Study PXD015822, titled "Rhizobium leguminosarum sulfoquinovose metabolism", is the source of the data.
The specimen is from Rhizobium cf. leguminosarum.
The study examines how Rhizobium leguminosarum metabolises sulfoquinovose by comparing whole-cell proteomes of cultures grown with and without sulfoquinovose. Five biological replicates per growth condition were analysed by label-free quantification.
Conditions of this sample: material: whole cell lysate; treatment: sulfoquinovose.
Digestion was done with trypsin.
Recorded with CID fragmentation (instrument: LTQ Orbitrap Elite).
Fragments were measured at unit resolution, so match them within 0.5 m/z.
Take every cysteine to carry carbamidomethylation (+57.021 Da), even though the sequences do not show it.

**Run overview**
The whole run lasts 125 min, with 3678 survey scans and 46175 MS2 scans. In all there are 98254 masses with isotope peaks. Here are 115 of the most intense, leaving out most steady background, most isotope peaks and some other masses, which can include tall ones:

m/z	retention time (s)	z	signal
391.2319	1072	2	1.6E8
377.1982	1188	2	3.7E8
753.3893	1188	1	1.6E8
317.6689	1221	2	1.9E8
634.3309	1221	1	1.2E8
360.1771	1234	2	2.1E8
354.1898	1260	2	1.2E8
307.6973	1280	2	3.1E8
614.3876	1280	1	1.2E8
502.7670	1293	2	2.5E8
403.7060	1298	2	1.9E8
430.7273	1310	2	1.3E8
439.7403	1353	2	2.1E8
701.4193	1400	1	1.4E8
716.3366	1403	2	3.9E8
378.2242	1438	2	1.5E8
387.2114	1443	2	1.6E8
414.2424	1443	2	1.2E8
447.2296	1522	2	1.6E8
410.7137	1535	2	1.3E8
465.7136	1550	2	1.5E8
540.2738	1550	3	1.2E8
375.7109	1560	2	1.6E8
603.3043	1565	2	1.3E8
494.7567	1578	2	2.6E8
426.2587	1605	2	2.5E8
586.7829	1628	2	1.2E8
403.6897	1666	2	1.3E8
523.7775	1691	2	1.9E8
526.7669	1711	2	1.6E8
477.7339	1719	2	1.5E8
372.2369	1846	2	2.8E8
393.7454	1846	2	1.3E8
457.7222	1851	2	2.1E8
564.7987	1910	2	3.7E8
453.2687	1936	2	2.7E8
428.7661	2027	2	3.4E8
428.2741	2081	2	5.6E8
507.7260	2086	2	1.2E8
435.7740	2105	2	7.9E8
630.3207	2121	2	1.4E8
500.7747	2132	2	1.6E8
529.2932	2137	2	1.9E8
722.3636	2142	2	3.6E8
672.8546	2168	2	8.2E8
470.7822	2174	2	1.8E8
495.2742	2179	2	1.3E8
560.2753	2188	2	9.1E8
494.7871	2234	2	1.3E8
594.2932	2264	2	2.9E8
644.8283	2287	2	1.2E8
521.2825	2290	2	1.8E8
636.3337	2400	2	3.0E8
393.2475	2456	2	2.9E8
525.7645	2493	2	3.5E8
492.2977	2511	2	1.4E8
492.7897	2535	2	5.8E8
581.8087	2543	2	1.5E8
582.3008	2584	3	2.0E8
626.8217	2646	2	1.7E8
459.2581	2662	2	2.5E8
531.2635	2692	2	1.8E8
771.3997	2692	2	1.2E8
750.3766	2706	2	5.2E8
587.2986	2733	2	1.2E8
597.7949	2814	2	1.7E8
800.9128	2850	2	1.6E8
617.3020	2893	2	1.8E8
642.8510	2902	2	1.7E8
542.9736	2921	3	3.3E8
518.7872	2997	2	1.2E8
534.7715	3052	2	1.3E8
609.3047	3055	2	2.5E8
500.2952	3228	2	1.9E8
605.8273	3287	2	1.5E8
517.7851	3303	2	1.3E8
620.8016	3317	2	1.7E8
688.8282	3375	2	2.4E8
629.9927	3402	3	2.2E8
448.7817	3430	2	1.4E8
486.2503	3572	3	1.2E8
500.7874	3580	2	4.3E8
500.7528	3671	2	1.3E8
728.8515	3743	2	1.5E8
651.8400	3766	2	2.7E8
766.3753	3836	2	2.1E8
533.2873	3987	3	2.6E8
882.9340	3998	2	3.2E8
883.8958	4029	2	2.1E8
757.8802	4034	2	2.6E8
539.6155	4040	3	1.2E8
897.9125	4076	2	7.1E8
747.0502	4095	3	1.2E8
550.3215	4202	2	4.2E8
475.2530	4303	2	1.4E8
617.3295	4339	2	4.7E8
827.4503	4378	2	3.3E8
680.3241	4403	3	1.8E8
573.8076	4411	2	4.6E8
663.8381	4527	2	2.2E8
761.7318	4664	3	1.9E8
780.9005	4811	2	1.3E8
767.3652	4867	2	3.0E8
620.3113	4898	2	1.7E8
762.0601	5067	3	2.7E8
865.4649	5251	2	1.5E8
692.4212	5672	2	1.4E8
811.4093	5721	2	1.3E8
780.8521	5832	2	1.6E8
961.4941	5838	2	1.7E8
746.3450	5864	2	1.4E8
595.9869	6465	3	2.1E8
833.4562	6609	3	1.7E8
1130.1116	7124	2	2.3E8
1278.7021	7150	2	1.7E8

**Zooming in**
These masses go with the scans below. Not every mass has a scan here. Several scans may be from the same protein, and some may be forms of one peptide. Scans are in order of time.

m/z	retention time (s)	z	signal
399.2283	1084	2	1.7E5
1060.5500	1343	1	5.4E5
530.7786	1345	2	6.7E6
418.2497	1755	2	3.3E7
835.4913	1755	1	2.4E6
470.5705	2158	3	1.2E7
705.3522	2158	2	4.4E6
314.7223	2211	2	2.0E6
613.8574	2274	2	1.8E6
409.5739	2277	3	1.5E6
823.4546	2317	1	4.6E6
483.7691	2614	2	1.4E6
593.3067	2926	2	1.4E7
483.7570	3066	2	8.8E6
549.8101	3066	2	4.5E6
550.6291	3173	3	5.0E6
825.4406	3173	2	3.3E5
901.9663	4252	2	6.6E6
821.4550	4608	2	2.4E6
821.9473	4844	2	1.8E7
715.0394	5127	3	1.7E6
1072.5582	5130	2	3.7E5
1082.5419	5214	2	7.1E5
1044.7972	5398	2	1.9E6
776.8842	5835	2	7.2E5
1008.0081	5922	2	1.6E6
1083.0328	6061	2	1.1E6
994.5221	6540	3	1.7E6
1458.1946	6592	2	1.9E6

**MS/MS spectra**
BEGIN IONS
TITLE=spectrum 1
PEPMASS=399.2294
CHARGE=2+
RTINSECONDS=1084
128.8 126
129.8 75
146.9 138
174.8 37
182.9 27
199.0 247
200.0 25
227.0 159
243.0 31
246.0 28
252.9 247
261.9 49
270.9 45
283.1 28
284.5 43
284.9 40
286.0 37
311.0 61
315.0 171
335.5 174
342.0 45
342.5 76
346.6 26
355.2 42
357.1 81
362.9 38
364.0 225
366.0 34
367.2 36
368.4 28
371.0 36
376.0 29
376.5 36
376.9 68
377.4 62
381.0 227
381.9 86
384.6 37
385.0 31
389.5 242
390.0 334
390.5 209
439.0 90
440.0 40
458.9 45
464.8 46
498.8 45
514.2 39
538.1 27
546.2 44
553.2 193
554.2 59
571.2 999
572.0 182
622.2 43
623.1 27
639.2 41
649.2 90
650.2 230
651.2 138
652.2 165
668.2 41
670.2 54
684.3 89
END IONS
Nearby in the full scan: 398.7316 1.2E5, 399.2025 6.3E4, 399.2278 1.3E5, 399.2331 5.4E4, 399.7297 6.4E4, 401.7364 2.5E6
Fragment assignments: 146.9 y1; 199.0 a2; 227.0 b2; 390.0 precursor-H2O²⁺; 553.2 y5-H2O; 571.2 y5; 572.0 y5+i; 684.3 y6
Proposed peptides:
1. LLGETHK - 0.65
2. IIDTHAK - 0.05
From: diguanylate cyclase (A4A59_33385, A0A154IAI6, Rhizobium leguminosarum), if the peptide is right

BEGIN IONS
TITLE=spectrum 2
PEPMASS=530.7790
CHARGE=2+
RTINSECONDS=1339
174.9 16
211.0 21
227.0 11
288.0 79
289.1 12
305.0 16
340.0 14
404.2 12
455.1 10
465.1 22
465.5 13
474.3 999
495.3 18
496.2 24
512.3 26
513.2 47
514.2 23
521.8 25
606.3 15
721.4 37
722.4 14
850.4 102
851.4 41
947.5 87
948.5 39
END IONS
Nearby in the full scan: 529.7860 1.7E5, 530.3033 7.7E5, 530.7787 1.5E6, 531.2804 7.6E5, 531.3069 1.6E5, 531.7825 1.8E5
Fragment assignments: 211.0 b2; 288.0 y3-NH3; 404.2 y4; 465.1 y9-H2O²⁺; 474.3 y9²⁺; 521.8 precursor-H2O²⁺; 721.4 y7; 722.4 y7+i; 850.4 y8; 851.4 y8+i; 947.5 y9; 948.5 y9+i
Proposed peptides:
1. IPEDTTVSAK - 0.99
From: Organic hydroperoxide resistance protein (A4U53_33150, A0A179BCA4, Rhizobium leguminosarum)

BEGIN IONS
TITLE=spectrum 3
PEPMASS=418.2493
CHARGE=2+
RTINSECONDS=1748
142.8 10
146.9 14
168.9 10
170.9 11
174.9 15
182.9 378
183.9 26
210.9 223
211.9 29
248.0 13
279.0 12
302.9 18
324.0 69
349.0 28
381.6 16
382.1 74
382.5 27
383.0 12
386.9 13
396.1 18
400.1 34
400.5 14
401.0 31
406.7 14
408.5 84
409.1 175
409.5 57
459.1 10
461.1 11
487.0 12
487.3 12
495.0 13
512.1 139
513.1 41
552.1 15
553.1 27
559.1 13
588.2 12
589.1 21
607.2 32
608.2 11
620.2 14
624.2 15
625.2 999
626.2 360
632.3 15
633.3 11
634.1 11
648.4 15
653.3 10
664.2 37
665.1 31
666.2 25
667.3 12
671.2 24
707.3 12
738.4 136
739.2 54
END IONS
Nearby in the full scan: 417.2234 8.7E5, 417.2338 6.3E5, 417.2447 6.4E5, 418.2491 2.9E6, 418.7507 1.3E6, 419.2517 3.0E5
Fragment assignments: 182.9 a2; 210.9 b2; 324.0 b3; 349.0 y3; 409.1 precursor-H2O²⁺; 512.1 y4; 513.1 y4+i; 607.2 y5-H2O; 625.2 y5; 626.2 y5+i; 671.2 b6-H2O; 738.4 y6; 739.2 y6+i
Proposed peptides:
1. PILYTTK - 0.99
From: Organic hydroperoxide resistance protein (A4U53_33150, A0A179BCA4, Rhizobium leguminosarum)

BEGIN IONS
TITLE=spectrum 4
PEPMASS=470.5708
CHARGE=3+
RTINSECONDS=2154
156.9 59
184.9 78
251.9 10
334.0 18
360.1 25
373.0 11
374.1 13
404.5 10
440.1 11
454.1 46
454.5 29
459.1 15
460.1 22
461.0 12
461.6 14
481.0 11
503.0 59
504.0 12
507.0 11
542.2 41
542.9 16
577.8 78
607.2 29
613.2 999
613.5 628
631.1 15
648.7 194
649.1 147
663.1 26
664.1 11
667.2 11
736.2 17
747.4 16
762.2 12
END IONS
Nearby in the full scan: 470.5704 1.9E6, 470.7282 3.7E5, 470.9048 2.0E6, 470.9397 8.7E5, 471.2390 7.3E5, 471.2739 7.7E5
Fragment assignments: 156.9 a2; 184.9 b2; 454.1 b9²⁺; 503.0 y4; 504.0 y4+i; 542.2 y9²⁺; 577.8 y10²⁺; 613.2 y11²⁺; 648.7 y12²⁺; 663.1 y5; 664.1 y5+i
Proposed peptides:
1. LAAAAHIVCPYSH - 0.99
From: Organic hydroperoxide resistance protein (A4U53_33150, A0A179BCA4, Rhizobium leguminosarum)

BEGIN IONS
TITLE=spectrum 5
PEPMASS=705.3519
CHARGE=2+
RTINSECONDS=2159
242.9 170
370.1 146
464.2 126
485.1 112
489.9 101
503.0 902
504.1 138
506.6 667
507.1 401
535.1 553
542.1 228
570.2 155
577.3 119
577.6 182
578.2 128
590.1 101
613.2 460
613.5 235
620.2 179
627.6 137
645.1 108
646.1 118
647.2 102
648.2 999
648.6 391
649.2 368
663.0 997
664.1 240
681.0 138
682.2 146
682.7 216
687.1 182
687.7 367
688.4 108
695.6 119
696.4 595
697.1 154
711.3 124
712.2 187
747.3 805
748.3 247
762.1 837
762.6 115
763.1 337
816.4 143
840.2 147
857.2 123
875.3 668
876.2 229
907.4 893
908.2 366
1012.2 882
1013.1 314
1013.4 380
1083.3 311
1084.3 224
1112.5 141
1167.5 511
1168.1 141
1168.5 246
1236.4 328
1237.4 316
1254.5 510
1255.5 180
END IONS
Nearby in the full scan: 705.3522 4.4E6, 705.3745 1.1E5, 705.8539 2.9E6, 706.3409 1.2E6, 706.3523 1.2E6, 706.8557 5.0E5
Same neutral mass as scan 4, at another charge and at about the same time. Recurring here: that scan's y4, y5, y9²⁺, y10²⁺, y11²⁺ and y12²⁺.
Fragment assignments: 242.9 y2; 370.1 a5; 485.1 y4-H2O; 503.0 y4; 504.1 y4+i; 506.6 y8²⁺; 535.1 b6; 542.1 y9²⁺; 577.6 y10²⁺; 613.2 y11²⁺; 645.1 y5-H2O; 646.1 y5-NH3; 648.2 b7; 648.6 y12²⁺; 663.0 y5; 664.1 y5+i; 696.4 precursor-H2O²⁺; 747.3 b8; 748.3 b8+i; 762.1 y6; 857.2 y7-H2O; 875.3 y7; 876.2 y7+i; 907.4 b9; 908.2 b9+i; 1012.2 y8; 1013.1 y8+i; 1083.3 y9; 1084.3 y9+i; 1167.5 b11; 1236.4 b12-H2O; 1237.4 b12-H2O+i; 1254.5 b12; 1255.5 b12+i
Proposed peptides:
1. LAAAAHIVCPYSH - 0.99
From: Organic hydroperoxide resistance protein (A4U53_33150, A0A179BCA4, Rhizobium leguminosarum)

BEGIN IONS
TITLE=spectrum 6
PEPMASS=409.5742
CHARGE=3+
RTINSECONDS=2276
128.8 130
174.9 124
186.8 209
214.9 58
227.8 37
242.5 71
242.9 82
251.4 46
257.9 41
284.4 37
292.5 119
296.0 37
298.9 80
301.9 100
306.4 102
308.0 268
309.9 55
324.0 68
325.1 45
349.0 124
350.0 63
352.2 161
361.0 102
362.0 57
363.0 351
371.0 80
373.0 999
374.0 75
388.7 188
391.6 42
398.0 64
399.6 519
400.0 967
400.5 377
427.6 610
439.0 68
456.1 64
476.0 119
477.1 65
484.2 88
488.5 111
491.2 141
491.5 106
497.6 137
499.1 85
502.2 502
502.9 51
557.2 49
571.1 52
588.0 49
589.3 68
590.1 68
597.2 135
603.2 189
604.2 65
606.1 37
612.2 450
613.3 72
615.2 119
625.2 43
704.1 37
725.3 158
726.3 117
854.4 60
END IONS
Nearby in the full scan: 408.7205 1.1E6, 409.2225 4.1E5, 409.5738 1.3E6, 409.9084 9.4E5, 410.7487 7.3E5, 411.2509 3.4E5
Fragment assignments: 174.9 y1; 298.9 b3 or y5-H2O²⁺; 306.4 b6²⁺; 308.0 y5²⁺; 363.0 b7²⁺; 373.0 y3; 374.0 y3+i; 400.0 y7²⁺; 427.6 b8²⁺; 476.0 b9²⁺; 484.2 y4-H2O or y9-H2O²⁺; 499.1 b5; 502.2 y4; 597.2 y5-H2O; 612.2 b6; 613.3 b6+i; 615.2 y5; 725.3 b7; 854.4 b8
Proposed peptides:
1. KLGEALLEPTR - 0.99
From: Phosphoribosylformylglycinamidine cyclo-ligase (purM, A0A7Y2W4A7, Rhizobium laguerreae)

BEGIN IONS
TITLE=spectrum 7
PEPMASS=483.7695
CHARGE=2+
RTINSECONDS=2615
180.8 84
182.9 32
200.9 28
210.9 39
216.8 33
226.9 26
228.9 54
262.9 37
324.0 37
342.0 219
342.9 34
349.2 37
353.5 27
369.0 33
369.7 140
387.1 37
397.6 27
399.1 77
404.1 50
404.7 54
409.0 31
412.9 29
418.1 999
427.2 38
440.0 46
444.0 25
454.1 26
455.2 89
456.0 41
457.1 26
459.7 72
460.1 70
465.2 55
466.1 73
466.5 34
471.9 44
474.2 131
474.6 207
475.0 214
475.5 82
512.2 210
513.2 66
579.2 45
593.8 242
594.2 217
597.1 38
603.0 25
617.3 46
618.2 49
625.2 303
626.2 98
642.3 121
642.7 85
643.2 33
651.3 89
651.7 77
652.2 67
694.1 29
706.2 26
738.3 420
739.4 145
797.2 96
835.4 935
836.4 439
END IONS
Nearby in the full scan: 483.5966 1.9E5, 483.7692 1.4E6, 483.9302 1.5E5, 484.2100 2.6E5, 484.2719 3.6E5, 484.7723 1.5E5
Relative to scan 3, the neutral mass is about 131.04 Da heavier. Recurring here: that scan's y3, y4, y5 and y6. Shifted by that mass: that scan's b2 to 342.0 (b3 here), b3 to 455.2 (b4 here).
Fragment assignments: 210.9 b2-H2O; 228.9 b2; 342.0 b3; 349.2 y3; 369.7 y6²⁺; 418.1 y7²⁺; 427.2 a4; 455.2 b4; 474.6 precursor-H2O²⁺; 512.2 y4; 513.2 y4+i; 618.2 b5; 625.2 y5; 626.2 y5+i; 738.3 y6; 739.4 y6+i; 835.4 y7; 836.4 y7+i
Proposed peptides:
1. MPILYTTK - 0.99
From: Organic hydroperoxide resistance protein (A4U53_33150, A0A179BCA4, Rhizobium leguminosarum)

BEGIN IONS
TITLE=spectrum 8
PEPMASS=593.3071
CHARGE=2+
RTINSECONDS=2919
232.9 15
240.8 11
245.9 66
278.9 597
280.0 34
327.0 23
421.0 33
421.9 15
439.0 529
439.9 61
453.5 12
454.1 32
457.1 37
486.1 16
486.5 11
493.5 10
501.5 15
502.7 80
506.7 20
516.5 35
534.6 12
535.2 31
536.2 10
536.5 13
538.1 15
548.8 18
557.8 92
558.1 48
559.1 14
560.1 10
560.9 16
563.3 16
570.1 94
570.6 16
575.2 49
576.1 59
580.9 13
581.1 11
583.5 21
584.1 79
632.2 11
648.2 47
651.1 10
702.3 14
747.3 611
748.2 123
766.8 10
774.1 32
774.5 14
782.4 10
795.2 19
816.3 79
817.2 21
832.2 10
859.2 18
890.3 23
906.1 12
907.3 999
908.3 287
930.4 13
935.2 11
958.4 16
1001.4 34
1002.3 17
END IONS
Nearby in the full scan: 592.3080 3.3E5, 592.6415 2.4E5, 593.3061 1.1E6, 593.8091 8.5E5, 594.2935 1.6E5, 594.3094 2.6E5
Against scan 5, this peptide measures about 224.09 Da lighter. The peaks in common include scan 5's b6, b7, b8 and b9. Moved by the same mass: that scan's y4 to 278.9 (y2 here), y5 to 439.0 (y3 here).
Fragment assignments: 278.9 y2; 327.0 b4; 421.0 y3-H2O; 439.0 y3; 439.9 y3+i; 454.1 b9²⁺; 502.7 b10²⁺; 535.2 b6; 536.2 b6+i; 584.1 precursor-H2O²⁺; 648.2 b7; 747.3 b8; 748.2 b8+i; 890.3 b9-NH3; 907.3 b9; 908.3 b9+i; 1001.4 y9; 1002.3 y9+i
Proposed peptides:
1. LAAAAHIVCPY - 0.99
From: Organic hydroperoxide resistance protein (A4U53_33150, A0A179BCA4, Rhizobium leguminosarum)

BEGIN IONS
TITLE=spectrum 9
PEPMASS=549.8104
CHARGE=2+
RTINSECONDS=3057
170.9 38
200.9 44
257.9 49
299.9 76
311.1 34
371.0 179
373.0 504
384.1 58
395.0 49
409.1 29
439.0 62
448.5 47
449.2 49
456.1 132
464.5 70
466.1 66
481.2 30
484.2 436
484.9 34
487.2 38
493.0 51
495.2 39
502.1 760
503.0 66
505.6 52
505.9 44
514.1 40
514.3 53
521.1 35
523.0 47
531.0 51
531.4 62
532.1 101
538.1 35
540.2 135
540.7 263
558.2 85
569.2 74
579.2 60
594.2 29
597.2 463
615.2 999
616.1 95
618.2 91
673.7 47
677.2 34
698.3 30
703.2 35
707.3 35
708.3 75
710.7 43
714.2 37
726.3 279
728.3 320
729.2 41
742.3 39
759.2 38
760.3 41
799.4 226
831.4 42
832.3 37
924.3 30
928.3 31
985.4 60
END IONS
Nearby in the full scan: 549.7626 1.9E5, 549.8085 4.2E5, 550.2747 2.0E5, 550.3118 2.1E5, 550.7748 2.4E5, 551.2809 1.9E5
Against scan 6, the neutral mass is about 128.09 Da lighter. Shared peaks include that scan's y3, y4 and y5. Moved by the same mass: scan 6's b5 to 371.0 (b4 here), b6 to 484.2 (b5 here), b7 to 597.2 (b6 here), b8 to 726.3 (b7 here).
Fragment assignments: 170.9 b2; 299.9 b3; 371.0 b4; 373.0 y3; 456.1 a5 or y8-H2O²⁺; 466.1 b5-H2O; 484.2 b5; 502.1 y4; 503.0 y4+i; 540.7 precursor-H2O²⁺; 569.2 a6; 579.2 b6-H2O; 597.2 b6; 615.2 y5; 616.1 y5+i; 698.3 a7; 708.3 b7-H2O; 726.3 b7; 728.3 y6; 729.2 y6+i; 799.4 y7; 924.3 b9; 928.3 y8; 985.4 y9
Proposed peptides:
1. LGEALLEPTR - 0.99
From: Phosphoribosylformylglycinamidine cyclo-ligase (purM, A0A7Y2W4A7, Rhizobium laguerreae)

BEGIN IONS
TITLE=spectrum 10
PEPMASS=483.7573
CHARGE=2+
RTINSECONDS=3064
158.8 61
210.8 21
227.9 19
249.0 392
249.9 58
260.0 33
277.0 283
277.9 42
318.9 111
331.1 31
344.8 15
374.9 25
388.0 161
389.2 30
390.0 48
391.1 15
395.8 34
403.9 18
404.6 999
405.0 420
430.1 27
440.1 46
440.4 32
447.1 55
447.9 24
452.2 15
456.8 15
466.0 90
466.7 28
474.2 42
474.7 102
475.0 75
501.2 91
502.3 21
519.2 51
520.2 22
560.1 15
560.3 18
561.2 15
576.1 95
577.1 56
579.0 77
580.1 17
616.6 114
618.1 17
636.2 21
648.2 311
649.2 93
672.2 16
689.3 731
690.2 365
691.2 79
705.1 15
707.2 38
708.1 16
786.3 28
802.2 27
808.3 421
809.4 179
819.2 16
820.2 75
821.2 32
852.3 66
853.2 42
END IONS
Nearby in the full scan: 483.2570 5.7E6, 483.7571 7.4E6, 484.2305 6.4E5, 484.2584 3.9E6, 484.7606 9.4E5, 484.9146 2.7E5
Fragment assignments: 158.8 b2; 260.0 y2; 318.9 b3; 331.1 y3; 388.0 y4; 389.2 y4+i; 404.6 y7²⁺; 440.1 y8²⁺; 466.0 b4; 474.7 precursor-H2O²⁺; 501.2 y5; 502.3 y5+i; 579.0 b5; 580.1 b5+i; 618.1 b6-H2O; 636.2 b6; 648.2 y6; 649.2 y6+i; 707.2 b7; 708.1 b7+i; 802.2 b8-H2O; 808.3 y7; 809.4 y7+i; 820.2 b8; 821.2 b8+i
Proposed peptides:
1. SACFLGALK - 0.99
From: Organic hydroperoxide resistance protein (A4U53_33150, A0A179BCA4, Rhizobium leguminosarum)

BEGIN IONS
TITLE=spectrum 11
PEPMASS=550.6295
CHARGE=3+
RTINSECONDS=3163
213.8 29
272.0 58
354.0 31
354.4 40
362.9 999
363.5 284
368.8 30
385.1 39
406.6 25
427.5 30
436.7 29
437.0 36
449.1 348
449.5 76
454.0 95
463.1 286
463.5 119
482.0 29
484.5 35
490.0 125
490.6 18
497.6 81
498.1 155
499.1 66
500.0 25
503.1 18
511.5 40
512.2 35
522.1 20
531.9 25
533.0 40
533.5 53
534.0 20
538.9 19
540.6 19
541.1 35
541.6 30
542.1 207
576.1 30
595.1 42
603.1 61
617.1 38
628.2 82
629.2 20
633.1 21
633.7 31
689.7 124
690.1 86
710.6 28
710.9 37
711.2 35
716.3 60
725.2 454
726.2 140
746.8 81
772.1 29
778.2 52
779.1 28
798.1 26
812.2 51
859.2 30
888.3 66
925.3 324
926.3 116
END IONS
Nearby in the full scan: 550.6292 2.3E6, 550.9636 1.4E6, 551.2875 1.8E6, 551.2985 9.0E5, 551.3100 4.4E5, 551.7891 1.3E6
Fragment assignments: 272.0 y2; 362.9 y6²⁺; 385.1 y3; 454.0 b10-H2O²⁺; 463.1 b10²⁺; 576.1 b12²⁺; 628.2 y5; 629.2 y5+i; 633.1 b13²⁺; 689.7 b14²⁺; 725.2 y6; 726.2 y6+i; 778.2 b9; 779.1 b9+i; 925.3 b10; 926.3 b10+i
Proposed peptides:
1. ALAHITGGGFPENIPR - 0.99
From: Phosphoribosylformylglycinamidine cyclo-ligase (purM, A0A7Y2W4A7, Rhizobium laguerreae)

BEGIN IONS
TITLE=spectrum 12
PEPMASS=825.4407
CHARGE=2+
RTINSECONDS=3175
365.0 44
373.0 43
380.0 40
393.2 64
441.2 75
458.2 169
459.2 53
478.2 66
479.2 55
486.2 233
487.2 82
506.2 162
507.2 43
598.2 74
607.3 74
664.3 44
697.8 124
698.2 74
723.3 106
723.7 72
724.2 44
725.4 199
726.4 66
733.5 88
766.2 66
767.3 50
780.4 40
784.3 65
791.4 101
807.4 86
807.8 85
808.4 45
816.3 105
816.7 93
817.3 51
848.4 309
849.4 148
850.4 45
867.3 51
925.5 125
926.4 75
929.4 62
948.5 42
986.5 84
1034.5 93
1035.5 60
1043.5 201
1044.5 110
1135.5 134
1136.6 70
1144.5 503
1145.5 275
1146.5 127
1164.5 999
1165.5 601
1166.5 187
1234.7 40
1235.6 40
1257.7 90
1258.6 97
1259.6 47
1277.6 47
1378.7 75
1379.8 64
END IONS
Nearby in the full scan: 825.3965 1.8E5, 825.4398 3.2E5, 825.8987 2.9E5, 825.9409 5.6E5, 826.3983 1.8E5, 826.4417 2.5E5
Fragment assignments: 393.2 b4; 506.2 b5; 507.2 b5+i; 607.3 b6; 664.3 b7; 697.8 y13²⁺; 725.4 y6; 726.4 y6+i; 733.5 y14²⁺; 816.3 precursor-H2O²⁺; 925.5 b10; 926.4 b10+i; 986.5 y9; 1043.5 y10; 1044.5 y10+i; 1144.5 y11; 1145.5 y11+i; 1257.7 y12; 1378.7 b14; 1379.8 b14+i
Proposed peptides:
1. ALAHITGGGFPENIPR - 0.99
From: Phosphoribosylformylglycinamidine cyclo-ligase (purM, A0A7Y2W4A7, Rhizobium laguerreae)

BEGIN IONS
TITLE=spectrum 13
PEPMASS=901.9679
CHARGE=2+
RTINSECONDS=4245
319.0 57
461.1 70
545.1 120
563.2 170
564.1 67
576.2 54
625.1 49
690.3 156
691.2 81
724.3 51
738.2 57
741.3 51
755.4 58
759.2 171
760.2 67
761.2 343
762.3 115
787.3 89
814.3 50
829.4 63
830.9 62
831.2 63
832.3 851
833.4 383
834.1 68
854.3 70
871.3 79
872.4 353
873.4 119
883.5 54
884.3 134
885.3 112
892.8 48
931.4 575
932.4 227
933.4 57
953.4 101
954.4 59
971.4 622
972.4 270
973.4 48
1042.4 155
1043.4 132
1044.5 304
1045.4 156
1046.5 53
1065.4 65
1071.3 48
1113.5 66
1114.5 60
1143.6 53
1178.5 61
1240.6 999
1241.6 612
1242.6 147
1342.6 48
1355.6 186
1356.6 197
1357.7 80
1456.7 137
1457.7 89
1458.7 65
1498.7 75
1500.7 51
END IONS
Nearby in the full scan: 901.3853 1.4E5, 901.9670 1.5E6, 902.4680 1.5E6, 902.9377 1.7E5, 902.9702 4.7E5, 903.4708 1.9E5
Fragment assignments: 461.1 y5; 545.1 b6-H2O; 563.2 b6; 564.1 b6+i; 576.2 y6; 690.3 y7; 691.2 y7+i; 741.3 b8-H2O; 759.2 b8; 760.2 b8+i; 761.2 y8; 762.3 y8+i; 814.3 y9-H2O; 830.9 y17²⁺; 832.3 y9; 833.4 y9+i; 854.3 b9-H2O; 872.4 b9; 873.4 b9+i; 931.4 y10; 932.4 y10+i; 953.4 b10-H2O; 954.4 b10-H2O+i; 971.4 b10; 972.4 b10+i; 1042.4 b11; 1044.5 y11; 1045.4 y11+i; 1113.5 b12; 1143.6 y12; 1240.6 y13; 1241.6 y13+i; 1342.6 b14; 1355.6 y14; 1356.6 y14+i; 1456.7 y15; 1457.7 y15+i; 1498.7 b16
Proposed peptides:
1. AAGFTDPVLVAANDGVGTK - 0.99
From: Phosphoribosylformylglycinamidine cyclo-ligase (purM, A0A7Y2W4A7, Rhizobium laguerreae)

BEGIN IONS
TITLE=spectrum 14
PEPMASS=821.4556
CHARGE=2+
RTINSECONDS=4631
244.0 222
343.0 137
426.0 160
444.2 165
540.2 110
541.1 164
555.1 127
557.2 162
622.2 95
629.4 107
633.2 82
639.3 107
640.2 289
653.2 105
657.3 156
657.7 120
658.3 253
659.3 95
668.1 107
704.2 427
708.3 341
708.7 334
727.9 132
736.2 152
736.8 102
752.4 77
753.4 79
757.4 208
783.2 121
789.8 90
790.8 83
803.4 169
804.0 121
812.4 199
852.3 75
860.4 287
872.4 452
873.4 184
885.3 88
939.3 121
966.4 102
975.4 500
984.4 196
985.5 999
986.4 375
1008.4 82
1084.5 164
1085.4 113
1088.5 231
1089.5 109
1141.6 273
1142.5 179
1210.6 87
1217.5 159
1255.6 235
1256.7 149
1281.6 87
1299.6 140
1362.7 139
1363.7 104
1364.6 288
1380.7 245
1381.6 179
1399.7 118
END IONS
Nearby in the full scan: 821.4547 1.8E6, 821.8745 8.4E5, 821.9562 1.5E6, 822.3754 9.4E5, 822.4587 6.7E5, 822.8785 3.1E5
Fragment assignments: 244.0 y2; 343.0 y3; 444.2 y4; 540.2 y5-NH3 or b6-H2O; 541.1 b6-NH3; 557.2 y5; 640.2 b7-NH3; 657.3 b7; 658.3 y6; 659.3 y6+i; 752.4 b8-H2O; 753.4 b8-NH3; 757.4 y7; 812.4 precursor-H2O²⁺; 872.4 y8; 873.4 y8+i; 885.3 b9; 966.4 b10-H2O; 984.4 b10; 985.5 y9; 986.4 y9+i; 1084.5 y10; 1141.6 y11; 1142.5 y11+i; 1255.6 y12; 1256.7 y12+i; 1281.6 b13-H2O; 1299.6 b13; 1380.7 b14-H2O
Proposed peptides:
1. AVSENGVLDVTLTVPK - 0.99
From: Organic hydroperoxide resistance protein (A4U53_33150, A0A179BCA4, Rhizobium leguminosarum)

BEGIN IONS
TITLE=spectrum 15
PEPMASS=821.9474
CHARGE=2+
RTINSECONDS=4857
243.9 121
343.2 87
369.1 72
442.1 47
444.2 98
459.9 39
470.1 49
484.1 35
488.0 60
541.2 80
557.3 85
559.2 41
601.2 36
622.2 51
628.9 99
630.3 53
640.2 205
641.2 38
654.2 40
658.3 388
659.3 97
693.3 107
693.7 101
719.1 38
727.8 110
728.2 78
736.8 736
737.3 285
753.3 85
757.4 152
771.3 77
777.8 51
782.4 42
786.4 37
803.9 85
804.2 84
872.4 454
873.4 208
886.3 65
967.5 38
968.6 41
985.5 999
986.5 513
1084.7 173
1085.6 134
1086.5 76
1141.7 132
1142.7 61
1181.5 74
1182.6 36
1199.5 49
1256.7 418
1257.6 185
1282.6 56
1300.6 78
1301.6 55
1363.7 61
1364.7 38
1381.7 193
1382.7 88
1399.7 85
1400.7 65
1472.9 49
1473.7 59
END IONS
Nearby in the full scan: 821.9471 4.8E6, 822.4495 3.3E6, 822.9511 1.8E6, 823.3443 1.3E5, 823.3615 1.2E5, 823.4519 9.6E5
Relative to scan 14, this peptide measures about 0.98 Da heavier. Recurring here: that scan's y3, y4, y5, y7, y8, y9, y10 and y11.
Fragment assignments: 243.9 y2; 343.2 y3; 369.1 b4-H2O; 444.2 y4; 484.1 b5-H2O; 541.2 b6-H2O; 557.3 y5; 559.2 b6; 628.9 y12²⁺; 630.3 a7; 640.2 b7-H2O; 658.3 b7 or y6; 693.3 y13²⁺; 727.8 y14-H2O²⁺; 736.8 y14²⁺; 753.3 b8-H2O; 757.4 y7; 771.3 b8; 786.4 y15²⁺; 872.4 y8; 873.4 y8+i; 886.3 b9; 985.5 y9; 986.5 y9+i; 1084.7 y10; 1085.6 y10+i; 1141.7 y11; 1142.7 y11+i; 1181.5 b12-H2O; 1199.5 b12; 1256.7 y12; 1257.6 y12+i; 1282.6 b13-H2O; 1300.6 b13; 1301.6 b13+i; 1381.7 b14-H2O; 1399.7 b14; 1400.7 b14+i
Proposed peptides:
1. AVSEN(deam)GVLDVTLTVPK - 0.90
From: Organic hydroperoxide resistance protein (A4U53_33150, A0A179BCA4, Rhizobium leguminosarum)

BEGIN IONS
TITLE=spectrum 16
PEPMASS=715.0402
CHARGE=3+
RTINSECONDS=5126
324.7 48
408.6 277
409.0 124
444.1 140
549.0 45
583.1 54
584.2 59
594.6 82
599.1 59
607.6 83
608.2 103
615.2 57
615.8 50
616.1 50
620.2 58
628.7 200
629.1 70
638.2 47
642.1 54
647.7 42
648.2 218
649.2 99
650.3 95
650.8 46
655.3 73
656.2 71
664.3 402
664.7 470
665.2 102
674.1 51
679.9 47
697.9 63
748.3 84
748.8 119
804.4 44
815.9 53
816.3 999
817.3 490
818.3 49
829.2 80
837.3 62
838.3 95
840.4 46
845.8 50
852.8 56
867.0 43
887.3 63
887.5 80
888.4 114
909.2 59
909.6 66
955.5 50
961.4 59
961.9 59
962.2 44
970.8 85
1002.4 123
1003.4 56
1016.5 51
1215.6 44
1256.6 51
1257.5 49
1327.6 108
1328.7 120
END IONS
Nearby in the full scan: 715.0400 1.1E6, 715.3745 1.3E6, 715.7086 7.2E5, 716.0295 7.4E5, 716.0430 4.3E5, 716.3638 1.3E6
Fragment assignments: 324.7 y6²⁺; 408.6 y8²⁺; 444.1 y9²⁺; 594.6 y11²⁺; 628.7 b11²⁺; 648.2 y6; 649.2 y6+i; 655.3 b12-H2O²⁺; 664.7 b12²⁺; 748.8 b14²⁺; 816.3 y8; 817.3 y8+i; 840.4 b8; 887.5 y9; 955.5 b9; 970.8 b18²⁺; 1002.4 y10; 1003.4 y10+i; 1256.6 b11; 1257.5 b11+i; 1327.6 b12
Proposed peptides:
1. KIVELSGLDWDAPAPFAEGK - 0.90
From: Phosphoribosylformylglycinamidine cyclo-ligase (purM, A0A7Y2W4A7, Rhizobium laguerreae)

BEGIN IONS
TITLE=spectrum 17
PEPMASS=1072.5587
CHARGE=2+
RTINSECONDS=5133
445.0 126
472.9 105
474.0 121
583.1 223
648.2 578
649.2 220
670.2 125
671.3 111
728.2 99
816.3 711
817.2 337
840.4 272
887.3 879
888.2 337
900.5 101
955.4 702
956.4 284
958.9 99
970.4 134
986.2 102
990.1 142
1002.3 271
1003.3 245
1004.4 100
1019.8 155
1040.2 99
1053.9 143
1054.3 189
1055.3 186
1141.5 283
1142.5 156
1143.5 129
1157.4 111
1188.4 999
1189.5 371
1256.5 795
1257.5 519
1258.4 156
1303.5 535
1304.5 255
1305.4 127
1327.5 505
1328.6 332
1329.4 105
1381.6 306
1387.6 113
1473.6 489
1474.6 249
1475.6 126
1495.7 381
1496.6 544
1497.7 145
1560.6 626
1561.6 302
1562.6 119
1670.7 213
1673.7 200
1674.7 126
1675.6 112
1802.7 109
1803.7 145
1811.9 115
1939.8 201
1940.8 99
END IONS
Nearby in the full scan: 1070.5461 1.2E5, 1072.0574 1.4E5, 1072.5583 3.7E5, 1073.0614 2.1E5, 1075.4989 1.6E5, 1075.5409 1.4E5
Fragment assignments: 583.1 b5; 648.2 y6; 649.2 y6+i; 670.2 b6; 728.2 y14-H2O²⁺; 816.3 y8; 817.2 y8+i; 840.4 b8; 887.3 y9; 888.2 y9+i; 955.4 b9; 956.4 b9+i; 970.4 b18²⁺; 1002.3 y10; 1141.5 b10; 1142.5 b10+i; 1188.4 y11; 1189.5 y11+i; 1256.5 b11; 1257.5 b11+i; 1303.5 y12; 1304.5 y12+i; 1327.5 b12; 1328.6 b12+i; 1473.6 y14; 1474.6 y14+i; 1495.7 b14; 1560.6 y15; 1561.6 y15+i; 1673.7 y16; 1674.7 y16+i; 1802.7 y17; 1803.7 y17+i; 1939.8 b18; 1940.8 b18+i
Proposed peptides:
1. KIVELSGLDWDAPAPFAEGK with an M+1 precursor - 0.99
From: Phosphoribosylformylglycinamidine cyclo-ligase (purM, A0A7Y2W4A7, Rhizobium laguerreae)

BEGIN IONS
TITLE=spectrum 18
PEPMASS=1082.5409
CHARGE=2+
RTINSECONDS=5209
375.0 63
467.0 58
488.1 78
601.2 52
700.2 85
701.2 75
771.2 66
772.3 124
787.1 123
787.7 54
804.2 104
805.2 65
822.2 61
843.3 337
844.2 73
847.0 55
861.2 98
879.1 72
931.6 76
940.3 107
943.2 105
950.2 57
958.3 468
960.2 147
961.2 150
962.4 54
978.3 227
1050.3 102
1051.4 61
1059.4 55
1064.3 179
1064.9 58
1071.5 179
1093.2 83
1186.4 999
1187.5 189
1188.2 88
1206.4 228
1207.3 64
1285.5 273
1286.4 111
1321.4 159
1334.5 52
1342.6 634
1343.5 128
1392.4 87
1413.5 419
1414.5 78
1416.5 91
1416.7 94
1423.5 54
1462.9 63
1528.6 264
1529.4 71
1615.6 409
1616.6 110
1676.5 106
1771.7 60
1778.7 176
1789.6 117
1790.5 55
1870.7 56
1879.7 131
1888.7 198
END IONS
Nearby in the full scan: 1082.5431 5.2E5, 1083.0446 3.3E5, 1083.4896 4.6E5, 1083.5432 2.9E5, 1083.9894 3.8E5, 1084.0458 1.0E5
Fragment assignments: 375.0 y3; 488.1 y4; 601.2 y5; 772.3 y7; 804.2 b8-H2O; 822.2 b8; 843.3 y8; 844.2 y8+i; 861.2 b9-H2O; 879.1 b9; 940.3 y9-H2O or y18²⁺; 950.2 a10; 958.3 y9; 960.2 b10-H2O; 961.2 b10-NH3; 978.3 b10; 1071.5 y10; 1093.2 b11; 1186.4 y11; 1187.5 y11+i; 1206.4 b12; 1207.3 b12+i; 1285.5 y12; 1286.4 y12+i; 1321.4 b13; 1342.6 y13; 1343.5 y13+i; 1392.4 b14; 1413.5 y14; 1414.5 y14+i; 1528.6 y15; 1529.4 y15+i; 1615.6 y16; 1616.6 y16+i; 1676.5 b17; 1771.7 b18-H2O; 1778.7 y17; 1789.6 b18; 1790.5 b18+i; 1870.7 b19-H2O; 1879.7 y18; 1888.7 b19
Proposed peptides:
1. NGLTYSDAGVDIDAGNLLVEK - 0.99
From: Phosphoribosylformylglycinamidine cyclo-ligase (purM, A0A7Y2W4A7, Rhizobium laguerreae)

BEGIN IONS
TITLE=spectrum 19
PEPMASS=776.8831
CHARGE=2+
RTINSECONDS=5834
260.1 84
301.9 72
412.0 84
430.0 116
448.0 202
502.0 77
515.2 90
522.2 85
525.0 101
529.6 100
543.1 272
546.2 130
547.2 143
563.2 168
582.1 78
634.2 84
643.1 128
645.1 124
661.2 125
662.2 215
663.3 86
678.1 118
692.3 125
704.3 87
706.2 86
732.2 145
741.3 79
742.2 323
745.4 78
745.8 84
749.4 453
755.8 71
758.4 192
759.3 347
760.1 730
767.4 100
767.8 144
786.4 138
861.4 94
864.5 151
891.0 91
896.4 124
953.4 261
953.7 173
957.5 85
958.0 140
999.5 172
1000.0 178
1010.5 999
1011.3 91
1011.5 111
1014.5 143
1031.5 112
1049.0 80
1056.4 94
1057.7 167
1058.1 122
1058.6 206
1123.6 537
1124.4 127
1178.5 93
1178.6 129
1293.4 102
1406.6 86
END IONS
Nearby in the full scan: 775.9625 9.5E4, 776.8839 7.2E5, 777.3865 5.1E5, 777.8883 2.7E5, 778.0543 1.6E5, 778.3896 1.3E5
Fragment assignments: 260.1 y2; 412.0 b5-H2O; 430.0 b5; 515.2 a6; 522.2 y4; 525.0 b6-H2O; 543.1 b6; 582.1 b7-H2O; 692.3 y6; 749.4 y7; 767.8 precursor-H2O²⁺; 786.4 b9-H2O; 861.4 b10; 896.4 y8; 953.4 y9; 1010.5 y10; 1031.5 b12; 1123.6 y11; 1124.4 y11+i; 1178.6 b13; 1293.4 b14; 1406.6 b15
Proposed peptides:
1. GADGEIGGFGGLFDLK - 0.99
From: Phosphoribosylformylglycinamidine cyclo-ligase (purM, A0A7Y2W4A7, Rhizobium laguerreae)

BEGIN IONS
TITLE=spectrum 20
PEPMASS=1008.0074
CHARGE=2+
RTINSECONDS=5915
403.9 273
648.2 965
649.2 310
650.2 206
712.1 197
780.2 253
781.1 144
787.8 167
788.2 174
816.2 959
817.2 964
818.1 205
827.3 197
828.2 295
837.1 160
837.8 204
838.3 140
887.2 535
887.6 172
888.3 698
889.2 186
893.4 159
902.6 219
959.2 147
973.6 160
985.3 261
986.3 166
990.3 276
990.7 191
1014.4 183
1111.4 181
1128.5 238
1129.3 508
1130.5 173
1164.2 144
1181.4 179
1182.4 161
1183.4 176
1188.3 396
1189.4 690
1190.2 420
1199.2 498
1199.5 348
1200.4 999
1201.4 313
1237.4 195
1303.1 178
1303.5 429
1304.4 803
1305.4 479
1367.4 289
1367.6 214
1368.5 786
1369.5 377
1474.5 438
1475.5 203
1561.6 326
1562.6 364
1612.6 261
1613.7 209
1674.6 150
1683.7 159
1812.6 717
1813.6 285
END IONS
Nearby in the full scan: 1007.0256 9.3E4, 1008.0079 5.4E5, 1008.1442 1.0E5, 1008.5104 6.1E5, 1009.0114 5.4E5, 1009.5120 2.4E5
Relative to scan 16, this peptide measures about 128.10 Da lighter. The peaks in common include scan 16's y6, y8 and y9. Moved by the same mass: that scan's b8 to 712.1 (b7 here), b9 to 827.3 (b8 here), b11 to 1128.5 (b10 here), b12 to 1199.2 (b11 here).
Fragment assignments: 403.9 y4; 648.2 y6; 649.2 y6+i; 712.1 b7; 816.2 y8; 827.3 b8; 837.1 y16²⁺; 887.2 y9; 985.3 y10-NH3 or a9; 1128.5 b10; 1181.4 b11-H2O; 1182.4 b11-H2O+i; 1188.3 y11; 1199.2 b11; 1303.5 y12; 1367.4 b13
Proposed peptides:
1. IVELSGLDWDAPAPFAEGK - 0.90
From: Phosphoribosylformylglycinamidine cyclo-ligase (purM, A0A7Y2W4A7, Rhizobium laguerreae)

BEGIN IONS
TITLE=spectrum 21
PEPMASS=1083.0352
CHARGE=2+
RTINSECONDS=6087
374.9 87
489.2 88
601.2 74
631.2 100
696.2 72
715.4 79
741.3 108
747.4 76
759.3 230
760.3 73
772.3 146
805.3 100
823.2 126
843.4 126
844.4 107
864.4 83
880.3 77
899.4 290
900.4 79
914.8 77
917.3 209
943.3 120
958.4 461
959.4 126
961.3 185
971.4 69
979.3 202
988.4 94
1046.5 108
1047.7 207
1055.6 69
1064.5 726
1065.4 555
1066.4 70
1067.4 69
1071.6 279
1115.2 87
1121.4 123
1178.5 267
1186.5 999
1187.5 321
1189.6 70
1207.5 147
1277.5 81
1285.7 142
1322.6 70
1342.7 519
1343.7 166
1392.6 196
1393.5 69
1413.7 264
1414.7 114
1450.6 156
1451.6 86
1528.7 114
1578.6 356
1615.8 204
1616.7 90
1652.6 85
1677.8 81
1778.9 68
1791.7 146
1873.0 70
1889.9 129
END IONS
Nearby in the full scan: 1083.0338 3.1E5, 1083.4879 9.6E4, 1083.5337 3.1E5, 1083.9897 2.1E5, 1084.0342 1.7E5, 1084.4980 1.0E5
Against scan 18, the neutral mass is about 0.99 Da heavier. Shared peaks include that scan's y10, y11, y12, y13, y14, y15, y16 and y17.
Fragment assignments: 601.2 y5; 715.4 y6; 772.3 y7; 805.3 b8-H2O; 823.2 b8; 843.4 y8; 880.3 b9; 958.4 y9; 959.4 y9+i; 961.3 b10-H2O; 979.3 b10; 1071.6 y10; 1186.5 y11; 1187.5 y11+i; 1189.6 b12-H2O; 1207.5 b12; 1285.7 y12; 1322.6 b13; 1342.7 y13; 1343.7 y13+i; 1413.7 y14; 1414.7 y14+i; 1450.6 b15; 1451.6 b15+i; 1528.7 y15; 1615.8 y16; 1616.7 y16+i; 1677.8 b17; 1778.9 y17; 1873.0 b19-NH3; 1889.9 b19
Proposed peptides:
1. N(deam)GLTYSDAGVDIDAGNLLVEK - 0.98
From: Phosphoribosylformylglycinamidine cyclo-ligase (purM, A0A7Y2W4A7, Rhizobium laguerreae)

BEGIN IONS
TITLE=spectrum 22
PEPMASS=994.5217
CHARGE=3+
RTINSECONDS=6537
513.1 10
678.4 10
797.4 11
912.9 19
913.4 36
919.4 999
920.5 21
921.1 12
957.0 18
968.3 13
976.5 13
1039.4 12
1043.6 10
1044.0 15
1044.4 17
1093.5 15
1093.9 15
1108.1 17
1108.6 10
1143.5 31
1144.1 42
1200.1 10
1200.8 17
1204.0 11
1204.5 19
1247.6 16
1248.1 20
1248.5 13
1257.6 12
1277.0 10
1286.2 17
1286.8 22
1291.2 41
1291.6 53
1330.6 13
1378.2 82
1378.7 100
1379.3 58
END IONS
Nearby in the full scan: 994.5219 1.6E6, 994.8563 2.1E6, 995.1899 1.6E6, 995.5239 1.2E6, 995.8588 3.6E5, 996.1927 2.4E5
Fragment assignments: 919.4 y28³⁺; 1378.7 y28²⁺
Proposed peptides:
1. LLPSGDIAEGDVILGLASSGVHSN(deam)GFSLVR - 0.65
From: Phosphoribosylformylglycinamidine cyclo-ligase (purM, A0A7Y2W4A7, Rhizobium laguerreae), if the peptide is right

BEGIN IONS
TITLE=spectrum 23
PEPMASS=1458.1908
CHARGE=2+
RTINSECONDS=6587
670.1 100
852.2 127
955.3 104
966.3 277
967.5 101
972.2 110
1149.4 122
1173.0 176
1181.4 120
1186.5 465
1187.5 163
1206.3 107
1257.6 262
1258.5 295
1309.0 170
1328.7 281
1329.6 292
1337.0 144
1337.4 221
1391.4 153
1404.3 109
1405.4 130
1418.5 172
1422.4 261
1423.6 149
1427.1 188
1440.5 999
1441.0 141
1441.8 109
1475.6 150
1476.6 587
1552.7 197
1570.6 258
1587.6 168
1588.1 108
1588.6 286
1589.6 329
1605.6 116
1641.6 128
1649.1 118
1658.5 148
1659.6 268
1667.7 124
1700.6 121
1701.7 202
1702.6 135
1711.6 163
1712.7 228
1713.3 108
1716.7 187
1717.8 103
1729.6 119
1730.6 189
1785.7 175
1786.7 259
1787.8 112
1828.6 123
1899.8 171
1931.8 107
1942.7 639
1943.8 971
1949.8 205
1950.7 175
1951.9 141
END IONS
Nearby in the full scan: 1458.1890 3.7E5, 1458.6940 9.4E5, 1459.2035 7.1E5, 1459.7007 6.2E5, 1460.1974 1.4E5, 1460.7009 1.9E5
Fragment assignments: 955.3 b11-H2O; 966.3 y9; 967.5 y9+i; 1181.4 b13-H2O; 1186.5 y11; 1187.5 y11+i; 1257.6 y12; 1328.7 y13; 1329.6 y13+i; 1337.0 y27²⁺; 1422.4 b15-H2O; 1440.5 b15; 1475.6 y14; 1570.6 b16-NH3 or y15-H2O; 1587.6 b16; 1588.6 y15; 1589.6 y15+i; 1641.6 b17-NH3; 1658.5 b17; 1711.6 b18-H2O; 1712.7 b18-NH3; 1716.7 y16; 1717.8 y16+i; 1729.6 b18; 1786.7 b19; 1787.8 b19+i; 1931.8 b20-H2O; 1942.7 y18; 1949.8 b20; 1950.7 b20+i
Proposed peptides:
1. ELGGDGATGTNPEQLFAAGYSACFLGALK - 0.90
From: Organic hydroperoxide resistance protein (A4U53_33150, A0A179BCA4, Rhizobium leguminosarum)

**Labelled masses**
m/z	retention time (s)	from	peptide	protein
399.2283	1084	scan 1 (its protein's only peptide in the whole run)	LLGETHK (uncertain)	diguanylate cyclase (A0A154IAI6), if the peptide is right (rests on one peptide)
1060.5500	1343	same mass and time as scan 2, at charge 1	IPEDTTVSAK	Organic hydroperoxide resistance protein (A0A179BCA4)
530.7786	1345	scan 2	IPEDTTVSAK	Organic hydroperoxide resistance protein (A0A179BCA4)
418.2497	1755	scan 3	PILYTTK	Organic hydroperoxide resistance protein (A0A179BCA4)
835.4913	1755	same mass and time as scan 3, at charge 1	PILYTTK	Organic hydroperoxide resistance protein (A0A179BCA4)
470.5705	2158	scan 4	LAAAAHIVCPYSH	Organic hydroperoxide resistance protein (A0A179BCA4)
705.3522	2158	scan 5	LAAAAHIVCPYSH	Organic hydroperoxide resistance protein (A0A179BCA4)
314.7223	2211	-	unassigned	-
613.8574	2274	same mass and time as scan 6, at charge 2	KLGEALLEPTR	purM
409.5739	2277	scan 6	KLGEALLEPTR	purM
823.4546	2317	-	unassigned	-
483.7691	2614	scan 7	MPILYTTK	Organic hydroperoxide resistance protein (A0A179BCA4)
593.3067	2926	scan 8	LAAAAHIVCPY	Organic hydroperoxide resistance protein (A0A179BCA4)
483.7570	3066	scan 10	SACFLGALK	Organic hydroperoxide resistance protein (A0A179BCA4)
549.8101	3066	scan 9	LGEALLEPTR	purM
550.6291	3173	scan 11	ALAHITGGGFPENIPR	purM
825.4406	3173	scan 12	ALAHITGGGFPENIPR	purM
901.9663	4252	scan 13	AAGFTDPVLVAANDGVGTK	purM
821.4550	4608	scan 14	AVSENGVLDVTLTVPK	Organic hydroperoxide resistance protein (A0A179BCA4)
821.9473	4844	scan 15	AVSEN(deam)GVLDVTLTVPK	Organic hydroperoxide resistance protein (A0A179BCA4)
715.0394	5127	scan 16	KIVELSGLDWDAPAPFAEGK	purM
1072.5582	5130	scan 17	KIVELSGLDWDAPAPFAEGK with an M+1 precursor	purM
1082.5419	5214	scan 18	NGLTYSDAGVDIDAGNLLVEK	purM
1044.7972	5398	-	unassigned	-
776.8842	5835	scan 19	GADGEIGGFGGLFDLK	purM
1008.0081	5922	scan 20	IVELSGLDWDAPAPFAEGK	purM
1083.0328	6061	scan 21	N(deam)GLTYSDAGVDIDAGNLLVEK	purM
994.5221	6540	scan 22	LLPSGDIAEGDVILGLASSGVHSN(deam)GFSLVR (uncertain)	purM, if the peptide is right
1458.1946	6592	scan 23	ELGGDGATGTNPEQLFAAGYSACFLGALK	Organic hydroperoxide resistance protein (A0A179BCA4)

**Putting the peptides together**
- Scans 2, 3, 4, 5, 7, 8, 10, 14, 15 and 23: 8 peptides of Organic hydroperoxide resistance protein (A4U53_33150, A0A179BCA4, Rhizobium leguminosarum). These scans cover residues 1-8, 19-63, 73-82 and 115-127 of its 140 residues.
- Scans 6, 9, 11, 12, 13, 16, 17, 18, 19, 20 and 21: 8 peptides of Phosphoribosylformylglycinamidine cyclo-ligase (purM, A0A7Y2W4A7, Rhizobium laguerreae). These scans cover residues 7-27, 39-73, 202-232 and 250-265 of its 357 residues. Scan 22 may belong here too.